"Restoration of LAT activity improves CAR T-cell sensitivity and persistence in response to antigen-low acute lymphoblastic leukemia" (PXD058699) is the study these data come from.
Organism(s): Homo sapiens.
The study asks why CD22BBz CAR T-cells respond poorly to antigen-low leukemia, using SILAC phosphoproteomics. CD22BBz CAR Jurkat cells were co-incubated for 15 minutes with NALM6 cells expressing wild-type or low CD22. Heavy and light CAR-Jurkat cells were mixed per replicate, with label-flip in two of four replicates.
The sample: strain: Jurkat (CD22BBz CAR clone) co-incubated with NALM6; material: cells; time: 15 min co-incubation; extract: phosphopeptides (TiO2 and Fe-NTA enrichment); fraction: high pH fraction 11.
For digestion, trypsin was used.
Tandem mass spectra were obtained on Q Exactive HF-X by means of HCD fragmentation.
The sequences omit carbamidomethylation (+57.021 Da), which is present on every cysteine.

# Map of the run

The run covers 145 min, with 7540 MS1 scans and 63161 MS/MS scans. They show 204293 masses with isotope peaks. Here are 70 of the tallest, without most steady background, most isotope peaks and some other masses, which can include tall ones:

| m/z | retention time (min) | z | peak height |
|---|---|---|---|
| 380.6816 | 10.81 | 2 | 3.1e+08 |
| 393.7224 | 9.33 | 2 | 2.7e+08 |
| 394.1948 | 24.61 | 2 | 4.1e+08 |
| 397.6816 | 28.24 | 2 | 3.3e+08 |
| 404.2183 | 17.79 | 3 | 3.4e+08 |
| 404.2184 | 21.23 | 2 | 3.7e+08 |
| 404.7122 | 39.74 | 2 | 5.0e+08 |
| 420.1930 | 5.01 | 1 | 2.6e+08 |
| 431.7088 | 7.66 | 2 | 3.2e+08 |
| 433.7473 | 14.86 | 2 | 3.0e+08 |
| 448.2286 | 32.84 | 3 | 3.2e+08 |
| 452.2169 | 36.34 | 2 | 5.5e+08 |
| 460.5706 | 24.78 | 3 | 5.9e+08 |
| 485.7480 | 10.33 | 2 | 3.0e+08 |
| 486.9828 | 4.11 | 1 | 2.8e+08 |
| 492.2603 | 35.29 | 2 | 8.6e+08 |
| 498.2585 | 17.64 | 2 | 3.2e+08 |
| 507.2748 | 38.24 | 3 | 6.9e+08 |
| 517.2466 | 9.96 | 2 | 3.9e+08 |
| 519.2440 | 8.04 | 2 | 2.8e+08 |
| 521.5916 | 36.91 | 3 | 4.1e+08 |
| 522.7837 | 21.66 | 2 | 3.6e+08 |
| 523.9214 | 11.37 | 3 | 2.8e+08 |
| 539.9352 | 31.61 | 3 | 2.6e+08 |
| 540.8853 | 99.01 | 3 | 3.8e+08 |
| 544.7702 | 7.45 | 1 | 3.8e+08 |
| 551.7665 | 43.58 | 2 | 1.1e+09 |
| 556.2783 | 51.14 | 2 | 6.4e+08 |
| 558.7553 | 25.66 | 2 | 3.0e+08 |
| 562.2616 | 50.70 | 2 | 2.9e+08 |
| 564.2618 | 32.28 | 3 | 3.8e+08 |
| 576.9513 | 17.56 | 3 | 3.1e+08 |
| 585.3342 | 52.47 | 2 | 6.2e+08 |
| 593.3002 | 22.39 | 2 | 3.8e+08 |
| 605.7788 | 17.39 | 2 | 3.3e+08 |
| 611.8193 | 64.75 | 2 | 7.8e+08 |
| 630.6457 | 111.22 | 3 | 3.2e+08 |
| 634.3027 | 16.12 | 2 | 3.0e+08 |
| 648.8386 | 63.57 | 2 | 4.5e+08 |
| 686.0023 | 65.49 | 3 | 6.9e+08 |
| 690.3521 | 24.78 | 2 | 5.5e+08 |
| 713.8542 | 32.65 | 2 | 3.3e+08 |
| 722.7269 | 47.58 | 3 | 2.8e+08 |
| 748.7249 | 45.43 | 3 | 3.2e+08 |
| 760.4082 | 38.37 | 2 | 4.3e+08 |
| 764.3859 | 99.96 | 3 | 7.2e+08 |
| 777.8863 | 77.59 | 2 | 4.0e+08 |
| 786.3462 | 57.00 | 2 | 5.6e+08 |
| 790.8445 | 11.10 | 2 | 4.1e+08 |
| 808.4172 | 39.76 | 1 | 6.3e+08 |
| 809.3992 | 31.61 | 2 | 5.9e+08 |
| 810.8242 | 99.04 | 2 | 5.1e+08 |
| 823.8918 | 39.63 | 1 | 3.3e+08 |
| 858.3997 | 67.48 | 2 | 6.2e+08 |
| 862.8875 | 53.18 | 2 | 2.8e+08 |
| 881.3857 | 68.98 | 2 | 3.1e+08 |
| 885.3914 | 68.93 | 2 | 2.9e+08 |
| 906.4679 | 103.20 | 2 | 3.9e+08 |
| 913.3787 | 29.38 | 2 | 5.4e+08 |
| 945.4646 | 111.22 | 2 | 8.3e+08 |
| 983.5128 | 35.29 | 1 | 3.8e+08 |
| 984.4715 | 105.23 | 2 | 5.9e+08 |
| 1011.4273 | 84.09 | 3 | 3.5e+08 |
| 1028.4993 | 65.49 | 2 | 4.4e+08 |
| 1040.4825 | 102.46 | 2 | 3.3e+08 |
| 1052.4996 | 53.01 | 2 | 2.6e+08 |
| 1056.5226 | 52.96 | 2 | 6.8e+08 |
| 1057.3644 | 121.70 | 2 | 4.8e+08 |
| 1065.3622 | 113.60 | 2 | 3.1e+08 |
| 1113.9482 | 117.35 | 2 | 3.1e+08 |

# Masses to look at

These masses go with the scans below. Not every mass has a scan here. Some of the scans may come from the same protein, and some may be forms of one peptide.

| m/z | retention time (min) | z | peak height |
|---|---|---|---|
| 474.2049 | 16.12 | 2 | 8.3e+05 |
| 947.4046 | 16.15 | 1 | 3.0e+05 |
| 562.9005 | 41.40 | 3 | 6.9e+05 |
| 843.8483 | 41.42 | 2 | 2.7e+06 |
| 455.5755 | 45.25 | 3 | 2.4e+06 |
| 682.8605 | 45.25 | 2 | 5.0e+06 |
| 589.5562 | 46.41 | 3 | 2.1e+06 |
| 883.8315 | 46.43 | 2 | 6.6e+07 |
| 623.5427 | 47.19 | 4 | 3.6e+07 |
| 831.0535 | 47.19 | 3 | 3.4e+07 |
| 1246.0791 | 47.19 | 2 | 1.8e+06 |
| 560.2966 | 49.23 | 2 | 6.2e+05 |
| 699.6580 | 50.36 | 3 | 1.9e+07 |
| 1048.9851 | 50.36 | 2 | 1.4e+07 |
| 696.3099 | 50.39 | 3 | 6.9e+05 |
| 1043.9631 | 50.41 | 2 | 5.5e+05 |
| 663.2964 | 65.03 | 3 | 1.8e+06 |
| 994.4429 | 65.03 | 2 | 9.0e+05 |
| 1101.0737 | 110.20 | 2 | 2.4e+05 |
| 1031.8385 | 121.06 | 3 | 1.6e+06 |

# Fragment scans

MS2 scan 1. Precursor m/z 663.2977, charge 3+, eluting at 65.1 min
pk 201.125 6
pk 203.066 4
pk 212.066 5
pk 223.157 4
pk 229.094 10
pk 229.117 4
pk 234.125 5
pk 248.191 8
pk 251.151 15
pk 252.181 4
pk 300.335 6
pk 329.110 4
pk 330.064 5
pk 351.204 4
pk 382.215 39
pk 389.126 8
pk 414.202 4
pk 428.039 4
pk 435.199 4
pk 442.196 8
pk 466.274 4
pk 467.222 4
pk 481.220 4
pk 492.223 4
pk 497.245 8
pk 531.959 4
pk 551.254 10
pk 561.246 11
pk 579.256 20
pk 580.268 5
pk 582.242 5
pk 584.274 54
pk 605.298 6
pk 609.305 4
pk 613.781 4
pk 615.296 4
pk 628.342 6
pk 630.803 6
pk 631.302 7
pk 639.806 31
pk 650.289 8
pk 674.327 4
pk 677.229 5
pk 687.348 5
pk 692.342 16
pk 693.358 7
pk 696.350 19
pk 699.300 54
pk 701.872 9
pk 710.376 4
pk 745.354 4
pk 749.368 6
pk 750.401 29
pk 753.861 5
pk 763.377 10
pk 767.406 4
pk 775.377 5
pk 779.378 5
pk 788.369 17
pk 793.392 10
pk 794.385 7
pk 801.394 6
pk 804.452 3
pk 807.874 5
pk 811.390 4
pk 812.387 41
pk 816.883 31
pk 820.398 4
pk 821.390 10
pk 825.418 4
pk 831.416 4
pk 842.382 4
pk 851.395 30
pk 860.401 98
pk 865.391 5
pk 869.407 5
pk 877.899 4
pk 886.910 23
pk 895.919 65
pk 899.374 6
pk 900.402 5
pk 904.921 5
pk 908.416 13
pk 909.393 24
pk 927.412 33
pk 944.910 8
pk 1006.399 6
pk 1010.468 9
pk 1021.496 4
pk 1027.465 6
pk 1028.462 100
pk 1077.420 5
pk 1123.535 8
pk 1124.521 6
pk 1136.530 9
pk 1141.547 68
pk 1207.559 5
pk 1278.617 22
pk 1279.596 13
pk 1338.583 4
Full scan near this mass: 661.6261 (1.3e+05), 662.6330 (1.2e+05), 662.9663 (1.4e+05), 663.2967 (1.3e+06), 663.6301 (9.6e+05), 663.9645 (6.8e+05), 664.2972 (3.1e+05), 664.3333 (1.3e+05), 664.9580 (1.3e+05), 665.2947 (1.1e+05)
First choice: VASGS[+79.9663]DLHLTDIDSDSNR[+6.0201]
Estimated probability: 98%
Close rivals: none
From: Unconventional myosin-XVIIIa (MYO18A, Q92614)
Marked peaks: 382.215: y3, 497.245: y4, 584.274: y5, 699.300: y6, 812.387: y7, 927.412: y8, 1028.462: y9, 1141.547: y10, 1278.617: y11, 639.806: y11++, 696.350: y12++, 753.861: y13++, 909.393: y16++, 944.910: y17++, 794.385: y7-H2O, 1123.535: y10-H2O, 1124.521: y10-NH3, 630.803: y11-H2O++, 631.302: y11-NH3++, 687.348: y12-H2O++, 745.354: y13-NH3++, 788.369: y14-H3PO4++, 816.883: y15-H3PO4++, 860.401: y16-H3PO4++, 895.919: y17-H3PO4++, 749.368: b8-H3PO4, 201.125: int(DL-CO), 203.066: int(DS), 223.157: int(LH-CO), 229.117: int(DL), 251.151: int(LH)

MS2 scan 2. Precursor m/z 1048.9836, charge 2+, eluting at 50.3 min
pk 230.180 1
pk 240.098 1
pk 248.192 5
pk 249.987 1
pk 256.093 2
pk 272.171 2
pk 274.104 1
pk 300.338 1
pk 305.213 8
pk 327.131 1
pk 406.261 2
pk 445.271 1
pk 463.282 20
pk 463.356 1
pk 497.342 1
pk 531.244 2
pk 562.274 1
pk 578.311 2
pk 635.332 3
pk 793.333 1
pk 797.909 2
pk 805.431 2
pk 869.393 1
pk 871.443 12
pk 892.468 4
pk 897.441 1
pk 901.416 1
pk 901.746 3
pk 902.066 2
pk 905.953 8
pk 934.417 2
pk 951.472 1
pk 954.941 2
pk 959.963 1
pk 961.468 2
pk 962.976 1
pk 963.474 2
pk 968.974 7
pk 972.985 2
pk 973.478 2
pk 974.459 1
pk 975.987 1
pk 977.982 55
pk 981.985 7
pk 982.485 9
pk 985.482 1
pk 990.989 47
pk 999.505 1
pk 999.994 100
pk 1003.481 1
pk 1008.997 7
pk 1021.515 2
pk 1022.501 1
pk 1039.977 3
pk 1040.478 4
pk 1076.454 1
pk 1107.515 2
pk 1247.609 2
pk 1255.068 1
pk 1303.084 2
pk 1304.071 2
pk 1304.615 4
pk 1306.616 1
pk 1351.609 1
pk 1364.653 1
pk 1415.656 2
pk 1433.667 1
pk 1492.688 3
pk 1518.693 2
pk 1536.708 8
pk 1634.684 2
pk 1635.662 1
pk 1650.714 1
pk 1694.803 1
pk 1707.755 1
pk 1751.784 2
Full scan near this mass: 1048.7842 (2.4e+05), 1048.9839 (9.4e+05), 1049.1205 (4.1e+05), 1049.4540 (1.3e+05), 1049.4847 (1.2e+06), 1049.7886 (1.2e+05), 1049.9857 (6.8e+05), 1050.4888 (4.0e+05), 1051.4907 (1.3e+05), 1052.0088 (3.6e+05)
First choice: STS[+79.9663]FR[+6.0201]QGPEESGLGDGTGPK[+4.0251]
Estimated probability: 98%
Close rivals: none
From: Unconventional myosin-XVIIIa (MYO18A, Q92614)
Marked peaks: 248.192: y2, 305.213: y3, 406.261: y4, 463.282: y5, 578.311: y6, 635.332: y7, 805.431: y9, 892.468: y10, 1021.515: y11, 1247.609: y13, 797.909: y16++, 871.443: y17++, 954.941: y18++, 793.333: b6, 1076.454: b9, 1634.684: b15, 230.180: y2-H2O, 445.271: y5-H2O, 1415.656: y15-NH3, 905.953: y18-H3PO4++, 1107.515: b10-H3PO4, 1364.653: b13-H3PO4, 1536.708: b15-H3PO4, 1751.784: b18-H3PO4, 999.994: p-H3PO4++, 1039.977: p-H2O++, 1040.478: p-NH3++, 256.093: int(ESG-H2O), 274.104: int(ESG)

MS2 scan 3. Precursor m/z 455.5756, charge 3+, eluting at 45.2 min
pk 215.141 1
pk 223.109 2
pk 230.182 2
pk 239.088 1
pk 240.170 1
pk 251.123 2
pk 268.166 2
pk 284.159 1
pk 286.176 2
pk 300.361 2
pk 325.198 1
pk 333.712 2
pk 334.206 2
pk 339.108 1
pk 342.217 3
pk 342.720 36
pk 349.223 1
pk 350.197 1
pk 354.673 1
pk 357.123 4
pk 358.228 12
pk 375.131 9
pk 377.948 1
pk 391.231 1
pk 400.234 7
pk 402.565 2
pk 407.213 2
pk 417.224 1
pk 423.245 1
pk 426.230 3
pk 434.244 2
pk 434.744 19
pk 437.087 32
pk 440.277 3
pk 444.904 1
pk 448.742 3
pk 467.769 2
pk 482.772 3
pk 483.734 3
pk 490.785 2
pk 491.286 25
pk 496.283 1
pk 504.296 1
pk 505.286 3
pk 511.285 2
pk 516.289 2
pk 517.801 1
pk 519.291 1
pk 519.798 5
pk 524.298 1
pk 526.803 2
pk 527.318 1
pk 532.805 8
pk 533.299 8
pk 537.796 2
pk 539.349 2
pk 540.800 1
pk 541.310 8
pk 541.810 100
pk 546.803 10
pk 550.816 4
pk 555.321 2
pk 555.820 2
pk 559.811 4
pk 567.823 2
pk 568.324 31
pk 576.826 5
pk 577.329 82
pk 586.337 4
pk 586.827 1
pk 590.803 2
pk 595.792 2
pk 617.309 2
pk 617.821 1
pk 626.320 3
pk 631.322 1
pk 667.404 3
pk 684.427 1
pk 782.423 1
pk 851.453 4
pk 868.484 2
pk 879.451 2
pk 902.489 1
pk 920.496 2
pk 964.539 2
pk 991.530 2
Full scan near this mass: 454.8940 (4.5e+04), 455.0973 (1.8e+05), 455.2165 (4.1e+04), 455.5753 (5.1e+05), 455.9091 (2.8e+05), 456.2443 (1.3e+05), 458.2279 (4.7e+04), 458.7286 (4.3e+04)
First choice: LATLS[+79.9663]DQVNR[+6.0201]R[+6.0201]
Estimated probability: 99%
Close rivals: none
From: Unconventional myosin-XVIIIa (MYO18A, Q92614)
Marked peaks: 684.427: y5, 342.720: y5++, 400.234: y6++, 483.734: y7++, 590.803: y9++, 626.320: y10++, 286.176: b3, 440.277: y3-NH3, 539.349: y4-NH3, 667.404: y5-NH3, 334.206: y5-NH3++, 391.231: y6-H2O++, 868.484: y7-H3PO4, 434.744: y7-H3PO4++, 491.286: y8-H3PO4++, 541.810: y9-H3PO4++, 577.329: y10-H3PO4++, 617.309: y10-H2O++, 268.166: b3-H2O, 215.141: int(TL)

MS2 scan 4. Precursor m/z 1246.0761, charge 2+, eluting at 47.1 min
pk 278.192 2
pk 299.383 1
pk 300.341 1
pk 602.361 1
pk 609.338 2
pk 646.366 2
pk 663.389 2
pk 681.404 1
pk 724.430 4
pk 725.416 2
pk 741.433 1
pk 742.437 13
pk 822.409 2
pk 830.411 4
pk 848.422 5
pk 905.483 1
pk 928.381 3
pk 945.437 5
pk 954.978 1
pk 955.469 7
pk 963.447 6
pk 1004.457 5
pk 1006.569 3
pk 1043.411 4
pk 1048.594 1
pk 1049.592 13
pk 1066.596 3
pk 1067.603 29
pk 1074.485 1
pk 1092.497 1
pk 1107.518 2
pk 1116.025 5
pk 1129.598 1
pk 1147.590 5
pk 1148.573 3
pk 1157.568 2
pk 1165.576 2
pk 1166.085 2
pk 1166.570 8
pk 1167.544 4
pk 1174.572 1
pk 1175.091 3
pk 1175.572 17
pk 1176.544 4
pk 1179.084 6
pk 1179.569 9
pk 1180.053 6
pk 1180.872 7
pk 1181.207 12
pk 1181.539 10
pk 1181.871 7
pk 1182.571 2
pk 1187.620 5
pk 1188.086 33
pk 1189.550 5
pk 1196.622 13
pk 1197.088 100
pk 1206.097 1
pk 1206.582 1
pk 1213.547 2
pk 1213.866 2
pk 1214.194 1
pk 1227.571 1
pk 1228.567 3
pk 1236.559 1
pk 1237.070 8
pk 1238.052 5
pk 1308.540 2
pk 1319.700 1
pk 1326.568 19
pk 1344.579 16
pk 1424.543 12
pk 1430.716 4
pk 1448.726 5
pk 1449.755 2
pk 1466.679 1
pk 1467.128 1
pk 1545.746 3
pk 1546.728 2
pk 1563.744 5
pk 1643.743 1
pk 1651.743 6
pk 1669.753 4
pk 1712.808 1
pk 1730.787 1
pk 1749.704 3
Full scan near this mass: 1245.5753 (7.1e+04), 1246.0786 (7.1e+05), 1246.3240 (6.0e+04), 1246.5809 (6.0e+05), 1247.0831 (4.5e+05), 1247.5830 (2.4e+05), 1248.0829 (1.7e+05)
First choice: SLAPDR[+6.0201]S[+79.9663]DDEHDPLDNTSR[+6.0201]PR[+6.0201]
Estimated probability: 90%
Close rivals: none
From: Unconventional myosin-XVIIIa (MYO18A, Q92614)
Marked peaks: 278.192: y2, 742.437: y6, 1067.603: y9, 1319.700: y11, 1448.726: y12, 1563.744: y13, 1004.457: y16++, 646.366: b6, 928.381: b8, 1043.411: b9, 1424.543: b12, 1749.704: b15, 724.430: y6-H2O, 725.416: y6-NH3, 1049.592: y9-H2O, 1430.716: y12-H2O, 1545.746: y13-H2O, 1546.728: y13-NH3, 955.469: y16-H3PO4++, 830.411: b8-H3PO4, 945.437: b9-H3PO4, 1074.485: b10-H3PO4, 1326.568: b12-H3PO4, 1651.743: b15-H3PO4, 1197.088: p-H3PO4++, 1237.070: p-H2O++

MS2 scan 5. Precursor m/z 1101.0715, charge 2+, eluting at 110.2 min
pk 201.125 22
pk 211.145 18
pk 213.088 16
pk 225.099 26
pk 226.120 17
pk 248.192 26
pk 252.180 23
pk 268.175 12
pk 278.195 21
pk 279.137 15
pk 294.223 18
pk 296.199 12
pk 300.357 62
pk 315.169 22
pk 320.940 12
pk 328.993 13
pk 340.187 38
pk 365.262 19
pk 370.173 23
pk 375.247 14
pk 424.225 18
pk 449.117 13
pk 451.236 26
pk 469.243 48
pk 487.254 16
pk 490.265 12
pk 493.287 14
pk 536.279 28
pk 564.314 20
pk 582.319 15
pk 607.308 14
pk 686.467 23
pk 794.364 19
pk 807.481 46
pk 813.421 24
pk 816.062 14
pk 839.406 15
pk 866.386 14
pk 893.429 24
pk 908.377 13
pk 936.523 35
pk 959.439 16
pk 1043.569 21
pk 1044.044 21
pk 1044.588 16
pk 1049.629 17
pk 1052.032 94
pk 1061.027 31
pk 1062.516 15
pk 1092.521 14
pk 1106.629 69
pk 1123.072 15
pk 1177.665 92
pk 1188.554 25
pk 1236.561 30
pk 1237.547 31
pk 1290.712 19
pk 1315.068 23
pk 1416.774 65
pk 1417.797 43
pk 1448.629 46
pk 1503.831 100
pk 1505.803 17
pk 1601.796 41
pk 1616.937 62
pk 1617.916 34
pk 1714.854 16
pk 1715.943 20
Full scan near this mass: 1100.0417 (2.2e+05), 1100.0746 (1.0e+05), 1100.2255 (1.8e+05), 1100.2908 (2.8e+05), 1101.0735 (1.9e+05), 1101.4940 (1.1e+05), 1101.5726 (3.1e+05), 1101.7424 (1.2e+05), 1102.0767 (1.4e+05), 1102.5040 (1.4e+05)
First choice: AGSATVLSGS[+79.9663]IAGLEGGSQLALR[+6.0201]
Estimated probability: 95%
Close rivals: none
From: Unconventional myosin-XVIIIa (MYO18A, Q92614)
Marked peaks: 294.223: y2, 365.262: y3, 807.481: y8, 936.523: y9, 1106.629: y11, 1177.665: y12, 1601.796: y16, 487.254: b6, 1416.774: y15-H3PO4, 1503.831: y16-H3PO4, 370.173: b5-H2O, 469.243: b6-H2O, 582.319: b7-H2O, 813.421: b10-H3PO4

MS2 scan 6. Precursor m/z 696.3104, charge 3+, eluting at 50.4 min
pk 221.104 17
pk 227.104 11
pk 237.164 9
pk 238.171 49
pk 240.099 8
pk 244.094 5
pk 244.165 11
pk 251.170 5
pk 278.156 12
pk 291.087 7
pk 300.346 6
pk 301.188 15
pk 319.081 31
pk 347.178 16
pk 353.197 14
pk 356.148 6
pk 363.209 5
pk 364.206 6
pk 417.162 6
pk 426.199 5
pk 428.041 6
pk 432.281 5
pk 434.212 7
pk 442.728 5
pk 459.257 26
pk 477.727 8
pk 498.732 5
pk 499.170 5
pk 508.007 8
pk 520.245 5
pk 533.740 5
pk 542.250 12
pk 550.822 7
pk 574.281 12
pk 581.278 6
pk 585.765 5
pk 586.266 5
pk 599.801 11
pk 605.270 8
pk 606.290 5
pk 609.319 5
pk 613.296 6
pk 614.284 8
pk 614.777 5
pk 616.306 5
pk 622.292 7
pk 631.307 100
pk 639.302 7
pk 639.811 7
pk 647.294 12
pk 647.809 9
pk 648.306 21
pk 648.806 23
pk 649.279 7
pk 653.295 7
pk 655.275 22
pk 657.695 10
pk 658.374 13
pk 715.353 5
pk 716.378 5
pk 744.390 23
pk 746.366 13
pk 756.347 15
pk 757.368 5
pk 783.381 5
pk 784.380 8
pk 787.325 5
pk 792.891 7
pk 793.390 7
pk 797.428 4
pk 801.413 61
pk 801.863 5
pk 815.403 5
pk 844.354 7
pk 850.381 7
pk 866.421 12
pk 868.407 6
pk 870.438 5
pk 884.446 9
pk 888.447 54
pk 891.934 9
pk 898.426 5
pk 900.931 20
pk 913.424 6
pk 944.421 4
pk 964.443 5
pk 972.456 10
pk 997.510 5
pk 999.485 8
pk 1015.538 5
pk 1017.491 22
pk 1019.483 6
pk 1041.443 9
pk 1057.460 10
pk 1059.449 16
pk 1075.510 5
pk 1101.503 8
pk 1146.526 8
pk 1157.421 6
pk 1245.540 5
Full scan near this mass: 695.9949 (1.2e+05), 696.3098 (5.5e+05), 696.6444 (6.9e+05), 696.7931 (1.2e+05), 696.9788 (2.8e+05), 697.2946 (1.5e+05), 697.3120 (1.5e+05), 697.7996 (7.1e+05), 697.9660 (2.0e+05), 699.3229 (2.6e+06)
First choice: STS[+79.9663]FRQGPEESGLGDGTGPK
Estimated probability: 80%
Close rivals: S[+79.9663]TSFRQGPEESGLGDGTGPK [15%]
From: Unconventional myosin-XVIIIa (MYO18A, Q92614)
Marked peaks for the leading candidate: 244.165: y2, 301.188: y3, 459.257: y5, 574.281: y6, 631.307: y7, 744.390: y8, 801.413: y9, 888.447: y10, 1017.491: y11, 1146.526: y12, 622.292: y13++, 792.891: y16++, 866.421: y17++, 787.325: b6, 613.296: y7-H2O, 614.284: y7-NH3, 784.380: y9-NH3, 870.438: y10-H2O, 999.485: y11-H2O, 900.931: y18-H3PO4++, 746.366: b7-H3PO4, 972.456: b9-H3PO4, 1101.503: b10-H3PO4, 1245.540: b12-H3PO4, 227.104: int(PE), 356.148: int(PEE), 793.390: y16++ isotope

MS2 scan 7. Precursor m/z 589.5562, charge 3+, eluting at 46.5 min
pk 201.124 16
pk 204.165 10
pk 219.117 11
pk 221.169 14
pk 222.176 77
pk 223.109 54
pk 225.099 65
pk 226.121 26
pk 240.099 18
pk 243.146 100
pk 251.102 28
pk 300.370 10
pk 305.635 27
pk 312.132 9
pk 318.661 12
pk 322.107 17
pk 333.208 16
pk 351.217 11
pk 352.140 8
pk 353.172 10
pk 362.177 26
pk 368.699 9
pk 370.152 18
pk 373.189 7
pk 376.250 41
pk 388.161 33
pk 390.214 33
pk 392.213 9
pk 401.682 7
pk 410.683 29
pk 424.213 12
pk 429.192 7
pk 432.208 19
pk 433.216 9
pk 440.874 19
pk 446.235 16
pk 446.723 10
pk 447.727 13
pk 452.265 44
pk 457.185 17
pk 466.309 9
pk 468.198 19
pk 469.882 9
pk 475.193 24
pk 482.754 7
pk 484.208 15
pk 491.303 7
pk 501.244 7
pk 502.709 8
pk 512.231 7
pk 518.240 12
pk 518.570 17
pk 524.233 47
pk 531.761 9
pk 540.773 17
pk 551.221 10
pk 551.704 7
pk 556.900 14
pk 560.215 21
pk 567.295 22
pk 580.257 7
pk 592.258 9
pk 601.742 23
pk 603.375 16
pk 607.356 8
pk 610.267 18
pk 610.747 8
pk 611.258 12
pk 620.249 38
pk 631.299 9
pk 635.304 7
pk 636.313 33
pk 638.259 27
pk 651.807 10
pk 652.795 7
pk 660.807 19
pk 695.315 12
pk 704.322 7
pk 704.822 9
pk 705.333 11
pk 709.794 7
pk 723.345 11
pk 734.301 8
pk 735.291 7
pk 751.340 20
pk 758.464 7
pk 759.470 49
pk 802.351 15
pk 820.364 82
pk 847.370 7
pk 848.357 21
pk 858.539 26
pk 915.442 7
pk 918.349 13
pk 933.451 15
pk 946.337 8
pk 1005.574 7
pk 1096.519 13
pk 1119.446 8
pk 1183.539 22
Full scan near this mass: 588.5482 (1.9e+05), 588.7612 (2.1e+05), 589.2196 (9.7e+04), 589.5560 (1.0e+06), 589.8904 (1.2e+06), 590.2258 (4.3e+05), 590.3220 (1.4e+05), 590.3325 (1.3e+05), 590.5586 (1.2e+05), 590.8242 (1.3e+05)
First choice: YSHSYLS[+79.9663]DS[+79.9663]DTEAK[+4.0251]
Estimated probability: 99%
Close rivals: none
From: Unconventional myosin-XVIIIa (MYO18A, Q92614)
Marked peaks: 222.176: y2, 351.217: y3, 452.265: y4, 567.295: y5, 251.102: b2, 388.161: b3, 475.193: b4, 638.259: b5, 751.340: b6, 918.349: b7, 204.165: y2-H2O, 333.208: y3-H2O, 636.313: y6-H3PO4, 318.661: y6-H3PO4++, 709.794: y12-H3PO4++, 370.152: b3-H2O, 457.185: b4-H2O, 620.249: b5-H2O, 820.364: b7-H3PO4, 410.683: b7-H3PO4++, 468.198: b8-H3PO4++, 551.704: b9-H3PO4++, 223.109: a2, 723.345: a6, 556.900: p-H3PO4+++, 312.132: int(SHS), 501.244: int(HSYL)

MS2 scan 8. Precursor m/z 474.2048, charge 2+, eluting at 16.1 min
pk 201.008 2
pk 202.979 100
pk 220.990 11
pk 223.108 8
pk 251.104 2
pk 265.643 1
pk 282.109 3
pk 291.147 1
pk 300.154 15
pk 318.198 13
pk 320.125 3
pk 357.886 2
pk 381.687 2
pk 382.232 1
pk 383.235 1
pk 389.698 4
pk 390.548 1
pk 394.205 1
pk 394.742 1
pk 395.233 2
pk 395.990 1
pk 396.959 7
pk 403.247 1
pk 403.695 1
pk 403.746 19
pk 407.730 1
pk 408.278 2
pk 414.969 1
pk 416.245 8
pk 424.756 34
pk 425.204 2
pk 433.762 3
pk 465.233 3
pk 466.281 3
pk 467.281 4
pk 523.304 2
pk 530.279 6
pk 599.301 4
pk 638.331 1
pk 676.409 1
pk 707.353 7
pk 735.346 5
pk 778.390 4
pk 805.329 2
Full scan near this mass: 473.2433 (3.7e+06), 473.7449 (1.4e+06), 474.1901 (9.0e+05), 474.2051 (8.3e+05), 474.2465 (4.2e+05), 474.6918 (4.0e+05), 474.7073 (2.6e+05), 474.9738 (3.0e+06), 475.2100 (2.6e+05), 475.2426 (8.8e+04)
First choice: AAS[+79.9663]DDGSLK[+4.0251]
Estimated probability: 90%
Close rivals: none
From: Unconventional myosin-XVIIIa (MYO18A, Q92614)
Marked peaks: 408.278: y4, 523.304: y5, 638.331: y6, 805.329: y7, 707.353: y7-H3PO4, 778.390: y8-H3PO4, 389.698: y8-H3PO4++

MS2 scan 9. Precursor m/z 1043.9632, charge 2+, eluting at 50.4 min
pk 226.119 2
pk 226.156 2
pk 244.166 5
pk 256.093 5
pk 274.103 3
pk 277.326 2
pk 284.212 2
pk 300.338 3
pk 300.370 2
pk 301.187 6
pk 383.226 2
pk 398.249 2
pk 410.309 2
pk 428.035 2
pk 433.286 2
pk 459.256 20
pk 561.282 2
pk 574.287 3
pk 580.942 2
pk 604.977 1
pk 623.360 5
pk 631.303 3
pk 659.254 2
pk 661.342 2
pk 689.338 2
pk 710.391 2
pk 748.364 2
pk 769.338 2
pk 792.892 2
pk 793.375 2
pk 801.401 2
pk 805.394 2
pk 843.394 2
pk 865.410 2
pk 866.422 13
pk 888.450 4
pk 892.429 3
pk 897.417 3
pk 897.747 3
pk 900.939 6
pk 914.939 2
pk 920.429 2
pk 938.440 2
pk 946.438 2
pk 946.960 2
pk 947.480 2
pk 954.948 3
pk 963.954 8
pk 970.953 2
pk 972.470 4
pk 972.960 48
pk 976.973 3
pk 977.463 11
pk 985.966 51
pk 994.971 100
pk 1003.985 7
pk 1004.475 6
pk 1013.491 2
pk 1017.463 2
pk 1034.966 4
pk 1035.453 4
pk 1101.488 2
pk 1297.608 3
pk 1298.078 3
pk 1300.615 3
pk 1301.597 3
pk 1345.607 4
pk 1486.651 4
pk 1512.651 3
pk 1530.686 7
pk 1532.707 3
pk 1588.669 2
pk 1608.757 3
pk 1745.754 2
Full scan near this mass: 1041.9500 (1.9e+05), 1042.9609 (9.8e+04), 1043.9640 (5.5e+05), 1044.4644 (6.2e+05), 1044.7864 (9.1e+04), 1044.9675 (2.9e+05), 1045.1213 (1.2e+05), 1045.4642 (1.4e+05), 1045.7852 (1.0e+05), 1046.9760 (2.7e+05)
First choice: STS[+79.9663]FRQGPEESGLGDGTGPK
Estimated probability: 60%
Close rivals: S[+79.9663]TSFRQGPEESGLGDGTGPK [35%]
From: Unconventional myosin-XVIIIa (MYO18A, Q92614)
Marked peaks for the leading candidate: 244.166: y2, 301.187: y3, 459.256: y5, 574.287: y6, 631.303: y7, 801.401: y9, 888.450: y10, 1300.615: y14, 792.892: y16++, 866.422: y17++, 659.254: b5, 226.156: y2-H2O, 900.939: y18-H3PO4++, 561.282: b5-H3PO4, 689.338: b6-H3PO4, 972.470: b9-H3PO4, 1101.488: b10-H3PO4, 1530.686: b15-H3PO4, 1745.754: b18-H3PO4, 994.971: p-H3PO4++, 1034.966: p-H2O++, 1035.453: p-NH3++, 256.093: int(ESG-H2O), 274.103: int(ESG)

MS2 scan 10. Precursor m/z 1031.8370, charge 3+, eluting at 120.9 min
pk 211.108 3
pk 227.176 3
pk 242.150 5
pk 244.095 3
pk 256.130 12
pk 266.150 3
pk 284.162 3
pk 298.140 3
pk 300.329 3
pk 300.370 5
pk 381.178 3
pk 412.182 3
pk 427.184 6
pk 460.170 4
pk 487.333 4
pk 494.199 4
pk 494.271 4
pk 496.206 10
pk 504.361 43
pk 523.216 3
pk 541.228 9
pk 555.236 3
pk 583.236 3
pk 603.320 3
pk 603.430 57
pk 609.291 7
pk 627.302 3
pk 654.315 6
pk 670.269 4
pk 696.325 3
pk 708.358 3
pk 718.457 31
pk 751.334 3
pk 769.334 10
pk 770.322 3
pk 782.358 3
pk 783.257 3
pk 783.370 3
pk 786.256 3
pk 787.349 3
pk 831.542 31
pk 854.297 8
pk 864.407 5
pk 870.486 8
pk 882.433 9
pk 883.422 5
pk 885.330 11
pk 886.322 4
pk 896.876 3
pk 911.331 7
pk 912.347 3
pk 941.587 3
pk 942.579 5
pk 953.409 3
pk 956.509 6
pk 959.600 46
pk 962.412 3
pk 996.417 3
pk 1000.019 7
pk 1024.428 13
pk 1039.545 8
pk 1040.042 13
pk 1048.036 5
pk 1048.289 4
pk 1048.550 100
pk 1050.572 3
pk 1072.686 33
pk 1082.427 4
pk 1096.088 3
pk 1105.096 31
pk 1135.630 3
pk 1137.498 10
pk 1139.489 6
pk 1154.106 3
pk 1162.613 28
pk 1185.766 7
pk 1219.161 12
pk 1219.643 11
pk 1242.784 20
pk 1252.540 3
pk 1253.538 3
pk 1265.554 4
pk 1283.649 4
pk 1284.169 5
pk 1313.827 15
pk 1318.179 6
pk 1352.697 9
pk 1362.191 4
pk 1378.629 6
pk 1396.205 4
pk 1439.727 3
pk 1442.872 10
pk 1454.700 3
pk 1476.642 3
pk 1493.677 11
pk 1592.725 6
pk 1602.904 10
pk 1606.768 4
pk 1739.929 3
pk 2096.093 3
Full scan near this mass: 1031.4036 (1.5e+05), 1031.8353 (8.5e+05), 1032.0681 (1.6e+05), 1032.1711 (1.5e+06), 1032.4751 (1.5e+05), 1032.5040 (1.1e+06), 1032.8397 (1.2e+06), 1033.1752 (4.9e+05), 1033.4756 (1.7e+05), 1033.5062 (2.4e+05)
First choice: VSSSS[+79.9663]ELDLPSGDHCEAGLLQLDVPLLR[+6.0201]
Estimated probability: 60%
Close rivals: VS[+79.9663]SSSELDLPSGDHCEAGLLQLDVPLLR[+6.0201] [15%]; VSS[+79.9663]SSELDLPSGDHCEAGLLQLDVPLLR[+6.0201] [15%]; VSSS[+79.9663]SELDLPSGDHCEAGLLQLDVPLLR[+6.0201] [10%]
From: Unconventional myosin-XVIIIa (MYO18A, Q92614)
Marked peaks for the leading candidate: 504.361: y4, 603.430: y5, 718.457: y6, 831.542: y7, 959.600: y8, 1072.686: y9, 1185.766: y10, 1242.784: y11, 1313.827: y12, 1442.872: y13, 1602.904: y14, 870.486: y15++, 956.509: y17++, 1000.019: y18++, 2096.093: y19, 1048.550: y19++, 1105.096: y20++, 1162.613: y21++, 1219.161: y22++, 885.330: b8, 487.333: y4-NH3, 941.587: y8-H2O, 942.579: y8-NH3, 1039.545: y19-H2O++, 1040.042: y19-NH3++, 1096.088: y20-H2O++, 1154.106: y21-NH3++, 1318.179: y24-H3PO4++, 256.130: b3-H2O, 787.349: b8-H3PO4, 227.176: int(LL), 242.150: int(LQ), 494.199: int(PSGDH)

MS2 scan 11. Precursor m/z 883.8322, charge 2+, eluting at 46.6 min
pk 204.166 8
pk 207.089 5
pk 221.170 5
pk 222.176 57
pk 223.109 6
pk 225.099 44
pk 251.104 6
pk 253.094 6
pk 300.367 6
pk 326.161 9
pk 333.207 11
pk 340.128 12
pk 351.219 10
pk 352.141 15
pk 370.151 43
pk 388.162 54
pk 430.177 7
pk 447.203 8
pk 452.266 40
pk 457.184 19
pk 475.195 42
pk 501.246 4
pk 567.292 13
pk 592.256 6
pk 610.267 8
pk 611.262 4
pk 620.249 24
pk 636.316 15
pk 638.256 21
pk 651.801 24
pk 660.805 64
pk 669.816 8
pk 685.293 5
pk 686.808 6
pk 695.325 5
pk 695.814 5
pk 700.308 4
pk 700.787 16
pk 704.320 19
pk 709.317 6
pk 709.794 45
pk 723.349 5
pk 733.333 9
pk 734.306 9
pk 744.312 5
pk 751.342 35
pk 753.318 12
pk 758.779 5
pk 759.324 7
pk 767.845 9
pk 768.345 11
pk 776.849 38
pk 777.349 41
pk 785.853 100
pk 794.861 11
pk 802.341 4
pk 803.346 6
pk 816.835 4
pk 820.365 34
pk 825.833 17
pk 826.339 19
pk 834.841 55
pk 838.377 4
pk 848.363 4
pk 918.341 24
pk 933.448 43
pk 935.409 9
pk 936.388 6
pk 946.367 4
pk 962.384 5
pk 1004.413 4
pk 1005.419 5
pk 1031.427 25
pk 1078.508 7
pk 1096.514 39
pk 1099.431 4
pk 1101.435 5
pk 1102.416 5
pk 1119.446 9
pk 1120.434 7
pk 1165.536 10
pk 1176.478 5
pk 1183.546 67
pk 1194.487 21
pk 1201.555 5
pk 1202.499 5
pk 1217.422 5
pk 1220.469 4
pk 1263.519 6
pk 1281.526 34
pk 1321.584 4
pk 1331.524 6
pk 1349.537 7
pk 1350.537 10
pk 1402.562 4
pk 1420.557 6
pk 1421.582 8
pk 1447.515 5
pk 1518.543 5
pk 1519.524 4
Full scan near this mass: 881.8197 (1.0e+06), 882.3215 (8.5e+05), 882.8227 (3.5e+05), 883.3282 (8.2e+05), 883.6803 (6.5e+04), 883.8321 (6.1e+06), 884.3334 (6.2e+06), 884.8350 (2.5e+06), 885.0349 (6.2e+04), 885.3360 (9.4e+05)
The same neutral mass as scan 7, at another charge and at about the same time. Recurring here: scan 7's b4, b5, b6, b7, y2, y3, y4 and y5.
First choice: YSHSYLS[+79.9663]DS[+79.9663]DTEAK[+4.0251]
Estimated probability: 99%
Close rivals: none
From: Unconventional myosin-XVIIIa (MYO18A, Q92614)
Marked peaks: 222.176: y2, 351.219: y3, 452.266: y4, 567.292: y5, 758.779: y12++, 251.104: b2, 388.162: b3, 475.195: b4, 638.256: b5, 751.342: b6, 918.341: b7, 204.166: y2-H2O, 333.207: y3-H2O, 636.316: y6-H3PO4, 1031.427: y9-H3PO4, 1194.487: y10-H3PO4, 1281.526: y11-H3PO4, 709.794: y12-H3PO4++, 370.151: b3-H2O, 457.184: b4-H2O, 620.249: b5-H2O, 733.333: b6-H2O, 820.365: b7-H3PO4, 1217.422: b10-H3PO4, 1447.515: b12-H3PO4, 1518.543: b13-H3PO4, 223.109: a2, 447.203: a4, 610.267: a5, 723.349: a6, 834.841: p-H3PO4++, 207.089: int(SH-H2O), 225.099: int(SH), 501.246: int(HSYL)

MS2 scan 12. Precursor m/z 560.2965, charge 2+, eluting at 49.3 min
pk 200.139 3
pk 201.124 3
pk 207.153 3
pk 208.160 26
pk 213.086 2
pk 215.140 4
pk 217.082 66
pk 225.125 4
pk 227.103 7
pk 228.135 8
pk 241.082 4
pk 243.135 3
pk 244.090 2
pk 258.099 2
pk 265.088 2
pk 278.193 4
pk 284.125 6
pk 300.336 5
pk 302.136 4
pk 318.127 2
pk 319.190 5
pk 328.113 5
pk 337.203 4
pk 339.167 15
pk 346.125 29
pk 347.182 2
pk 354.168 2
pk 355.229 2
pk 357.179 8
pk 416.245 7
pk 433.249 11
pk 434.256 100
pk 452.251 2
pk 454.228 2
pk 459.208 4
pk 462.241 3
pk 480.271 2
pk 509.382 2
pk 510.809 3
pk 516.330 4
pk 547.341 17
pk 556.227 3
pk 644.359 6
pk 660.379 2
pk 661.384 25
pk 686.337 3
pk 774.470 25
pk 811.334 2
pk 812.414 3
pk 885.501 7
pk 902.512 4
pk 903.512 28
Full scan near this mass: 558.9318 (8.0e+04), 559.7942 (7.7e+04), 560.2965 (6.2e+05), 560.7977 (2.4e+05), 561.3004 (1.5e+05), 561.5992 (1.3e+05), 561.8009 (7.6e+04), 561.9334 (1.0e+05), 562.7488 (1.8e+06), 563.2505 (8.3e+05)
First choice: SEELNLPEGK[+4.0251]
Estimated probability: 99%
Close rivals: none
From: Unconventional myosin-XVIIIa (MYO18A, Q92614)
Marked peaks: 208.160: y2, 337.203: y3, 434.256: y4, 547.341: y5, 661.384: y6, 774.470: y7, 903.512: y8, 217.082: b2, 346.125: b3, 459.208: b4, 686.337: b6, 319.190: y3-H2O, 416.245: y4-H2O, 644.359: y6-NH3, 885.501: y8-H2O, 328.113: b3-H2O, 556.227: b5-NH3, 318.127: a3, 200.139: int(LN-CO), 215.140: int(EL-CO), 225.125: int(EL-H2O), 227.103: int(PE), 228.135: int(LN), 243.135: int(EL), 284.125: int(PEG), 339.167: int(ELN-H2O), 357.179: int(ELN), 454.228: int(NLPE)

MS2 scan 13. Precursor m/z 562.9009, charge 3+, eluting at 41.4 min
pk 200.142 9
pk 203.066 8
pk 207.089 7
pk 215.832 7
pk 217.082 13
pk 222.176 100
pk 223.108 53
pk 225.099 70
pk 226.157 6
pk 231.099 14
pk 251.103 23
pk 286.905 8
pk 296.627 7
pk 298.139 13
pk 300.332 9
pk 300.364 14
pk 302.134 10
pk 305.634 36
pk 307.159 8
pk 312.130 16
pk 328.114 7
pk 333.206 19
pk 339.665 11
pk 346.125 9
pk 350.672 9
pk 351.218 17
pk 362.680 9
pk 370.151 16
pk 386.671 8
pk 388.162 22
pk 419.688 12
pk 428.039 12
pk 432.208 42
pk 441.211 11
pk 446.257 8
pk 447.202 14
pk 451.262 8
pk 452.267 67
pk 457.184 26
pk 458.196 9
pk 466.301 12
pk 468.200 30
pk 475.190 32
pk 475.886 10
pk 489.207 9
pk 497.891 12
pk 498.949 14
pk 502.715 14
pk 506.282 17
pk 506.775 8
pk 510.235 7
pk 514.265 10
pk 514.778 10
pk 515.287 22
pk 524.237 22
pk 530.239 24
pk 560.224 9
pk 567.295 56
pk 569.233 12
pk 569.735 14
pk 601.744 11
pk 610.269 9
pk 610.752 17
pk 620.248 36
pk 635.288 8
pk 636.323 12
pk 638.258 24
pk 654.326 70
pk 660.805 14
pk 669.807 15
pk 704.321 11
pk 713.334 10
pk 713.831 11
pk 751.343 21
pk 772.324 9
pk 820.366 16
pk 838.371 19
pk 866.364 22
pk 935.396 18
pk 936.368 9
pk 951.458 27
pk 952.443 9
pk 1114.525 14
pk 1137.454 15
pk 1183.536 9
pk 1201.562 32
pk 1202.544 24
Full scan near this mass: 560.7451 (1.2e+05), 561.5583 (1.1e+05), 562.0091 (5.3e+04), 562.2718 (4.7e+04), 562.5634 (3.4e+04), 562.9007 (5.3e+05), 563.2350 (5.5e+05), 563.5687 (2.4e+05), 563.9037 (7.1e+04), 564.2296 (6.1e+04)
Against scan 7, this peptide measures about 79.97 Da lighter. Recurring here: scan 7's b3, b4, b5, b6, y2, y3, y4 and y5.
First choice: YSHSYLS[+79.9663]DSDTEAK[+4.0251]
Estimated probability: 99%
Close rivals: none
From: Unconventional myosin-XVIIIa (MYO18A, Q92614)
Marked peaks: 222.176: y2, 351.218: y3, 452.267: y4, 567.295: y5, 654.326: y6, 251.103: b2, 388.162: b3, 475.190: b4, 638.258: b5, 751.343: b6, 333.206: y3-H2O, 838.371: y8-H3PO4, 419.688: y8-H3PO4++, 951.458: y9-H3PO4, 1114.525: y10-H3PO4, 1201.562: y11-H3PO4, 669.807: y12-H3PO4++, 370.151: b3-H2O, 457.184: b4-H2O, 620.248: b5-H2O, 820.366: b7-H3PO4, 935.396: b8-H3PO4, 468.200: b8-H3PO4++, 1137.454: b10-H3PO4, 569.233: b10-H3PO4++, 223.108: a2, 447.202: a4, 530.239: p-H3PO4+++, 203.066: int(DS), 207.089: int(SH-H2O), 217.082: int(DT), 225.099: int(SH), 231.099: int(TE), 302.134: int(TEA), 312.130: int(SHS), 328.114: int(DTE-H2O), 346.125: int(DTE), 569.735: b10-H3PO4++ isotope

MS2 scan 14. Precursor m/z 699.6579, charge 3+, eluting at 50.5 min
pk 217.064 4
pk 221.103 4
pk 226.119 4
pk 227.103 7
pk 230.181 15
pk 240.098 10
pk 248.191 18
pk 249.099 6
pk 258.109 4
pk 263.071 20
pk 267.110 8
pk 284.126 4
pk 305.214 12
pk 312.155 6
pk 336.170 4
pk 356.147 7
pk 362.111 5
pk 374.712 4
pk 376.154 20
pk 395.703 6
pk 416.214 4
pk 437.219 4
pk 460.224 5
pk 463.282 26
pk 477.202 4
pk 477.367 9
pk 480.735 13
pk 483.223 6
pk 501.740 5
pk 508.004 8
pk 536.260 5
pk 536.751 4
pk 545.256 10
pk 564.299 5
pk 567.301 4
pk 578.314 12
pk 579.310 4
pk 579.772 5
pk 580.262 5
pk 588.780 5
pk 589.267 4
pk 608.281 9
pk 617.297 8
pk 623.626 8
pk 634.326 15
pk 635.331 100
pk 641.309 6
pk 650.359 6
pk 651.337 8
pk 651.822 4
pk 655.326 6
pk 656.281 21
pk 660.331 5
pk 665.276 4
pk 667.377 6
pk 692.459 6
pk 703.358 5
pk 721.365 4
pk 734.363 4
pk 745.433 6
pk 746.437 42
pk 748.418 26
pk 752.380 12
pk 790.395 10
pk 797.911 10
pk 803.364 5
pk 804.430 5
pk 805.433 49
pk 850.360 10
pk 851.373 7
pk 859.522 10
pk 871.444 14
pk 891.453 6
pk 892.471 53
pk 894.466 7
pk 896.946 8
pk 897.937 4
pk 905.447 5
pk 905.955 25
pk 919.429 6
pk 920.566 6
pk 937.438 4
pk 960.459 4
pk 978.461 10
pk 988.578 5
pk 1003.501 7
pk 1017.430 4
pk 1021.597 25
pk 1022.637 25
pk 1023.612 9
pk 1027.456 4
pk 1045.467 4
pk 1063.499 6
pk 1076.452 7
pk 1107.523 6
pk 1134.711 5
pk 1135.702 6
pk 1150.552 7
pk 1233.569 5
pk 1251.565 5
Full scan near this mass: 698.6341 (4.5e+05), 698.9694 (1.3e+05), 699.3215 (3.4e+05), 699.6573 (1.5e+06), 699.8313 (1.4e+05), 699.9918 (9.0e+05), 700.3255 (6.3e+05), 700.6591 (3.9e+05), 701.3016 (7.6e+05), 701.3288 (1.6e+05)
The same neutral mass as scan 2, in a different charge state and at about the same time. The peaks in common include that scan's y3, y5, y6, y7, y9, y10, y16++ and y17++.
First choice: STS[+79.9663]FR[+6.0201]QGPEESGLGDGTGPK[+4.0251]
Estimated probability: 90%
Close rivals: S[+79.9663]TSFR[+6.0201]QGPEESGLGDGTGPK[+4.0251] [5%]
From: Unconventional myosin-XVIIIa (MYO18A, Q92614)
Marked peaks for the leading candidate: 248.191: y2, 305.214: y3, 463.282: y5, 578.314: y6, 635.331: y7, 748.418: y8, 374.712: y8++, 805.433: y9, 892.471: y10, 1150.552: y12, 797.911: y16++, 871.444: y17++, 665.276: b5, 850.360: b7, 1076.452: b9, 230.181: y2-H2O, 1003.501: y11-H2O, 905.955: y18-H3PO4++, 258.109: b3-H3PO4, 567.301: b5-H3PO4, 752.380: b7-H3PO4, 1107.523: b10-H3PO4, 1251.565: b12-H3PO4, 227.103: int(PE), 284.126: int(GPE), 356.147: int(PEE)

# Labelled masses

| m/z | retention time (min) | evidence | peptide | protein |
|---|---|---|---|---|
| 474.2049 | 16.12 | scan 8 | AAS[+79.9663]DDGSLK[+4.0251] | MYO18A |
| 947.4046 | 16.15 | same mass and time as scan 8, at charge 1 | AAS[+79.9663]DDGSLK[+4.0251] | MYO18A |
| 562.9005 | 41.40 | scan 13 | YSHSYLS[+79.9663]DSDTEAK[+4.0251] | MYO18A |
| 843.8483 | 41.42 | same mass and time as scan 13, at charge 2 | YSHSYLS[+79.9663]DSDTEAK[+4.0251] | MYO18A |
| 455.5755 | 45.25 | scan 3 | LATLS[+79.9663]DQVNR[+6.0201]R[+6.0201] | MYO18A |
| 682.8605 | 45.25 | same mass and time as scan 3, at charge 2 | LATLS[+79.9663]DQVNR[+6.0201]R[+6.0201] | MYO18A |
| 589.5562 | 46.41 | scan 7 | YSHSYLS[+79.9663]DS[+79.9663]DTEAK[+4.0251] | MYO18A |
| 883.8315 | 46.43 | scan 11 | YSHSYLS[+79.9663]DS[+79.9663]DTEAK[+4.0251] | MYO18A |
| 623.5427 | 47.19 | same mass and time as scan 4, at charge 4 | SLAPDR[+6.0201]S[+79.9663]DDEHDPLDNTSR[+6.0201]PR[+6.0201] | MYO18A |
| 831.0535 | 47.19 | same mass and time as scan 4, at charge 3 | SLAPDR[+6.0201]S[+79.9663]DDEHDPLDNTSR[+6.0201]PR[+6.0201] | MYO18A |
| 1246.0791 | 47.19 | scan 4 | SLAPDR[+6.0201]S[+79.9663]DDEHDPLDNTSR[+6.0201]PR[+6.0201] | MYO18A |
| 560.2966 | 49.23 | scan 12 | SEELNLPEGK[+4.0251] | MYO18A |
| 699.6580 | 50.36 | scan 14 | STS[+79.9663]FR[+6.0201]QGPEESGLGDGTGPK[+4.0251] (site uncertain) | MYO18A |
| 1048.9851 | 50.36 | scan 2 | STS[+79.9663]FR[+6.0201]QGPEESGLGDGTGPK[+4.0251] | MYO18A |
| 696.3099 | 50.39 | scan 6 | STS[+79.9663]FRQGPEESGLGDGTGPK (site uncertain) | MYO18A |
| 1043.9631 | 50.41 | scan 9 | STS[+79.9663]FRQGPEESGLGDGTGPK (site uncertain) | MYO18A |
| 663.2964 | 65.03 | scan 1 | VASGS[+79.9663]DLHLTDIDSDSNR[+6.0201] | MYO18A |
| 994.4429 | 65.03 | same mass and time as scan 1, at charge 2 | VASGS[+79.9663]DLHLTDIDSDSNR[+6.0201] | MYO18A |
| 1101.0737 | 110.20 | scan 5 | AGSATVLSGS[+79.9663]IAGLEGGSQLALR[+6.0201] | MYO18A |
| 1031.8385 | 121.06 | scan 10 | VSSSS[+79.9663]ELDLPSGDHCEAGLLQLDVPLLR[+6.0201] (site uncertain) | MYO18A |

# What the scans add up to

- Scans 1, 2, 3, 4, 5, 6, 7, 8, 9, 10, 11, 12, 13 and 14: 9 peptides of Unconventional myosin-XVIIIa (MYO18A, Q92614). These scans cover residues 70-87, 368-377, 726-745, 978-1000, 1066-1093, 1636-1646, 1996-2004 and 2014-2048 of its 2054 residues.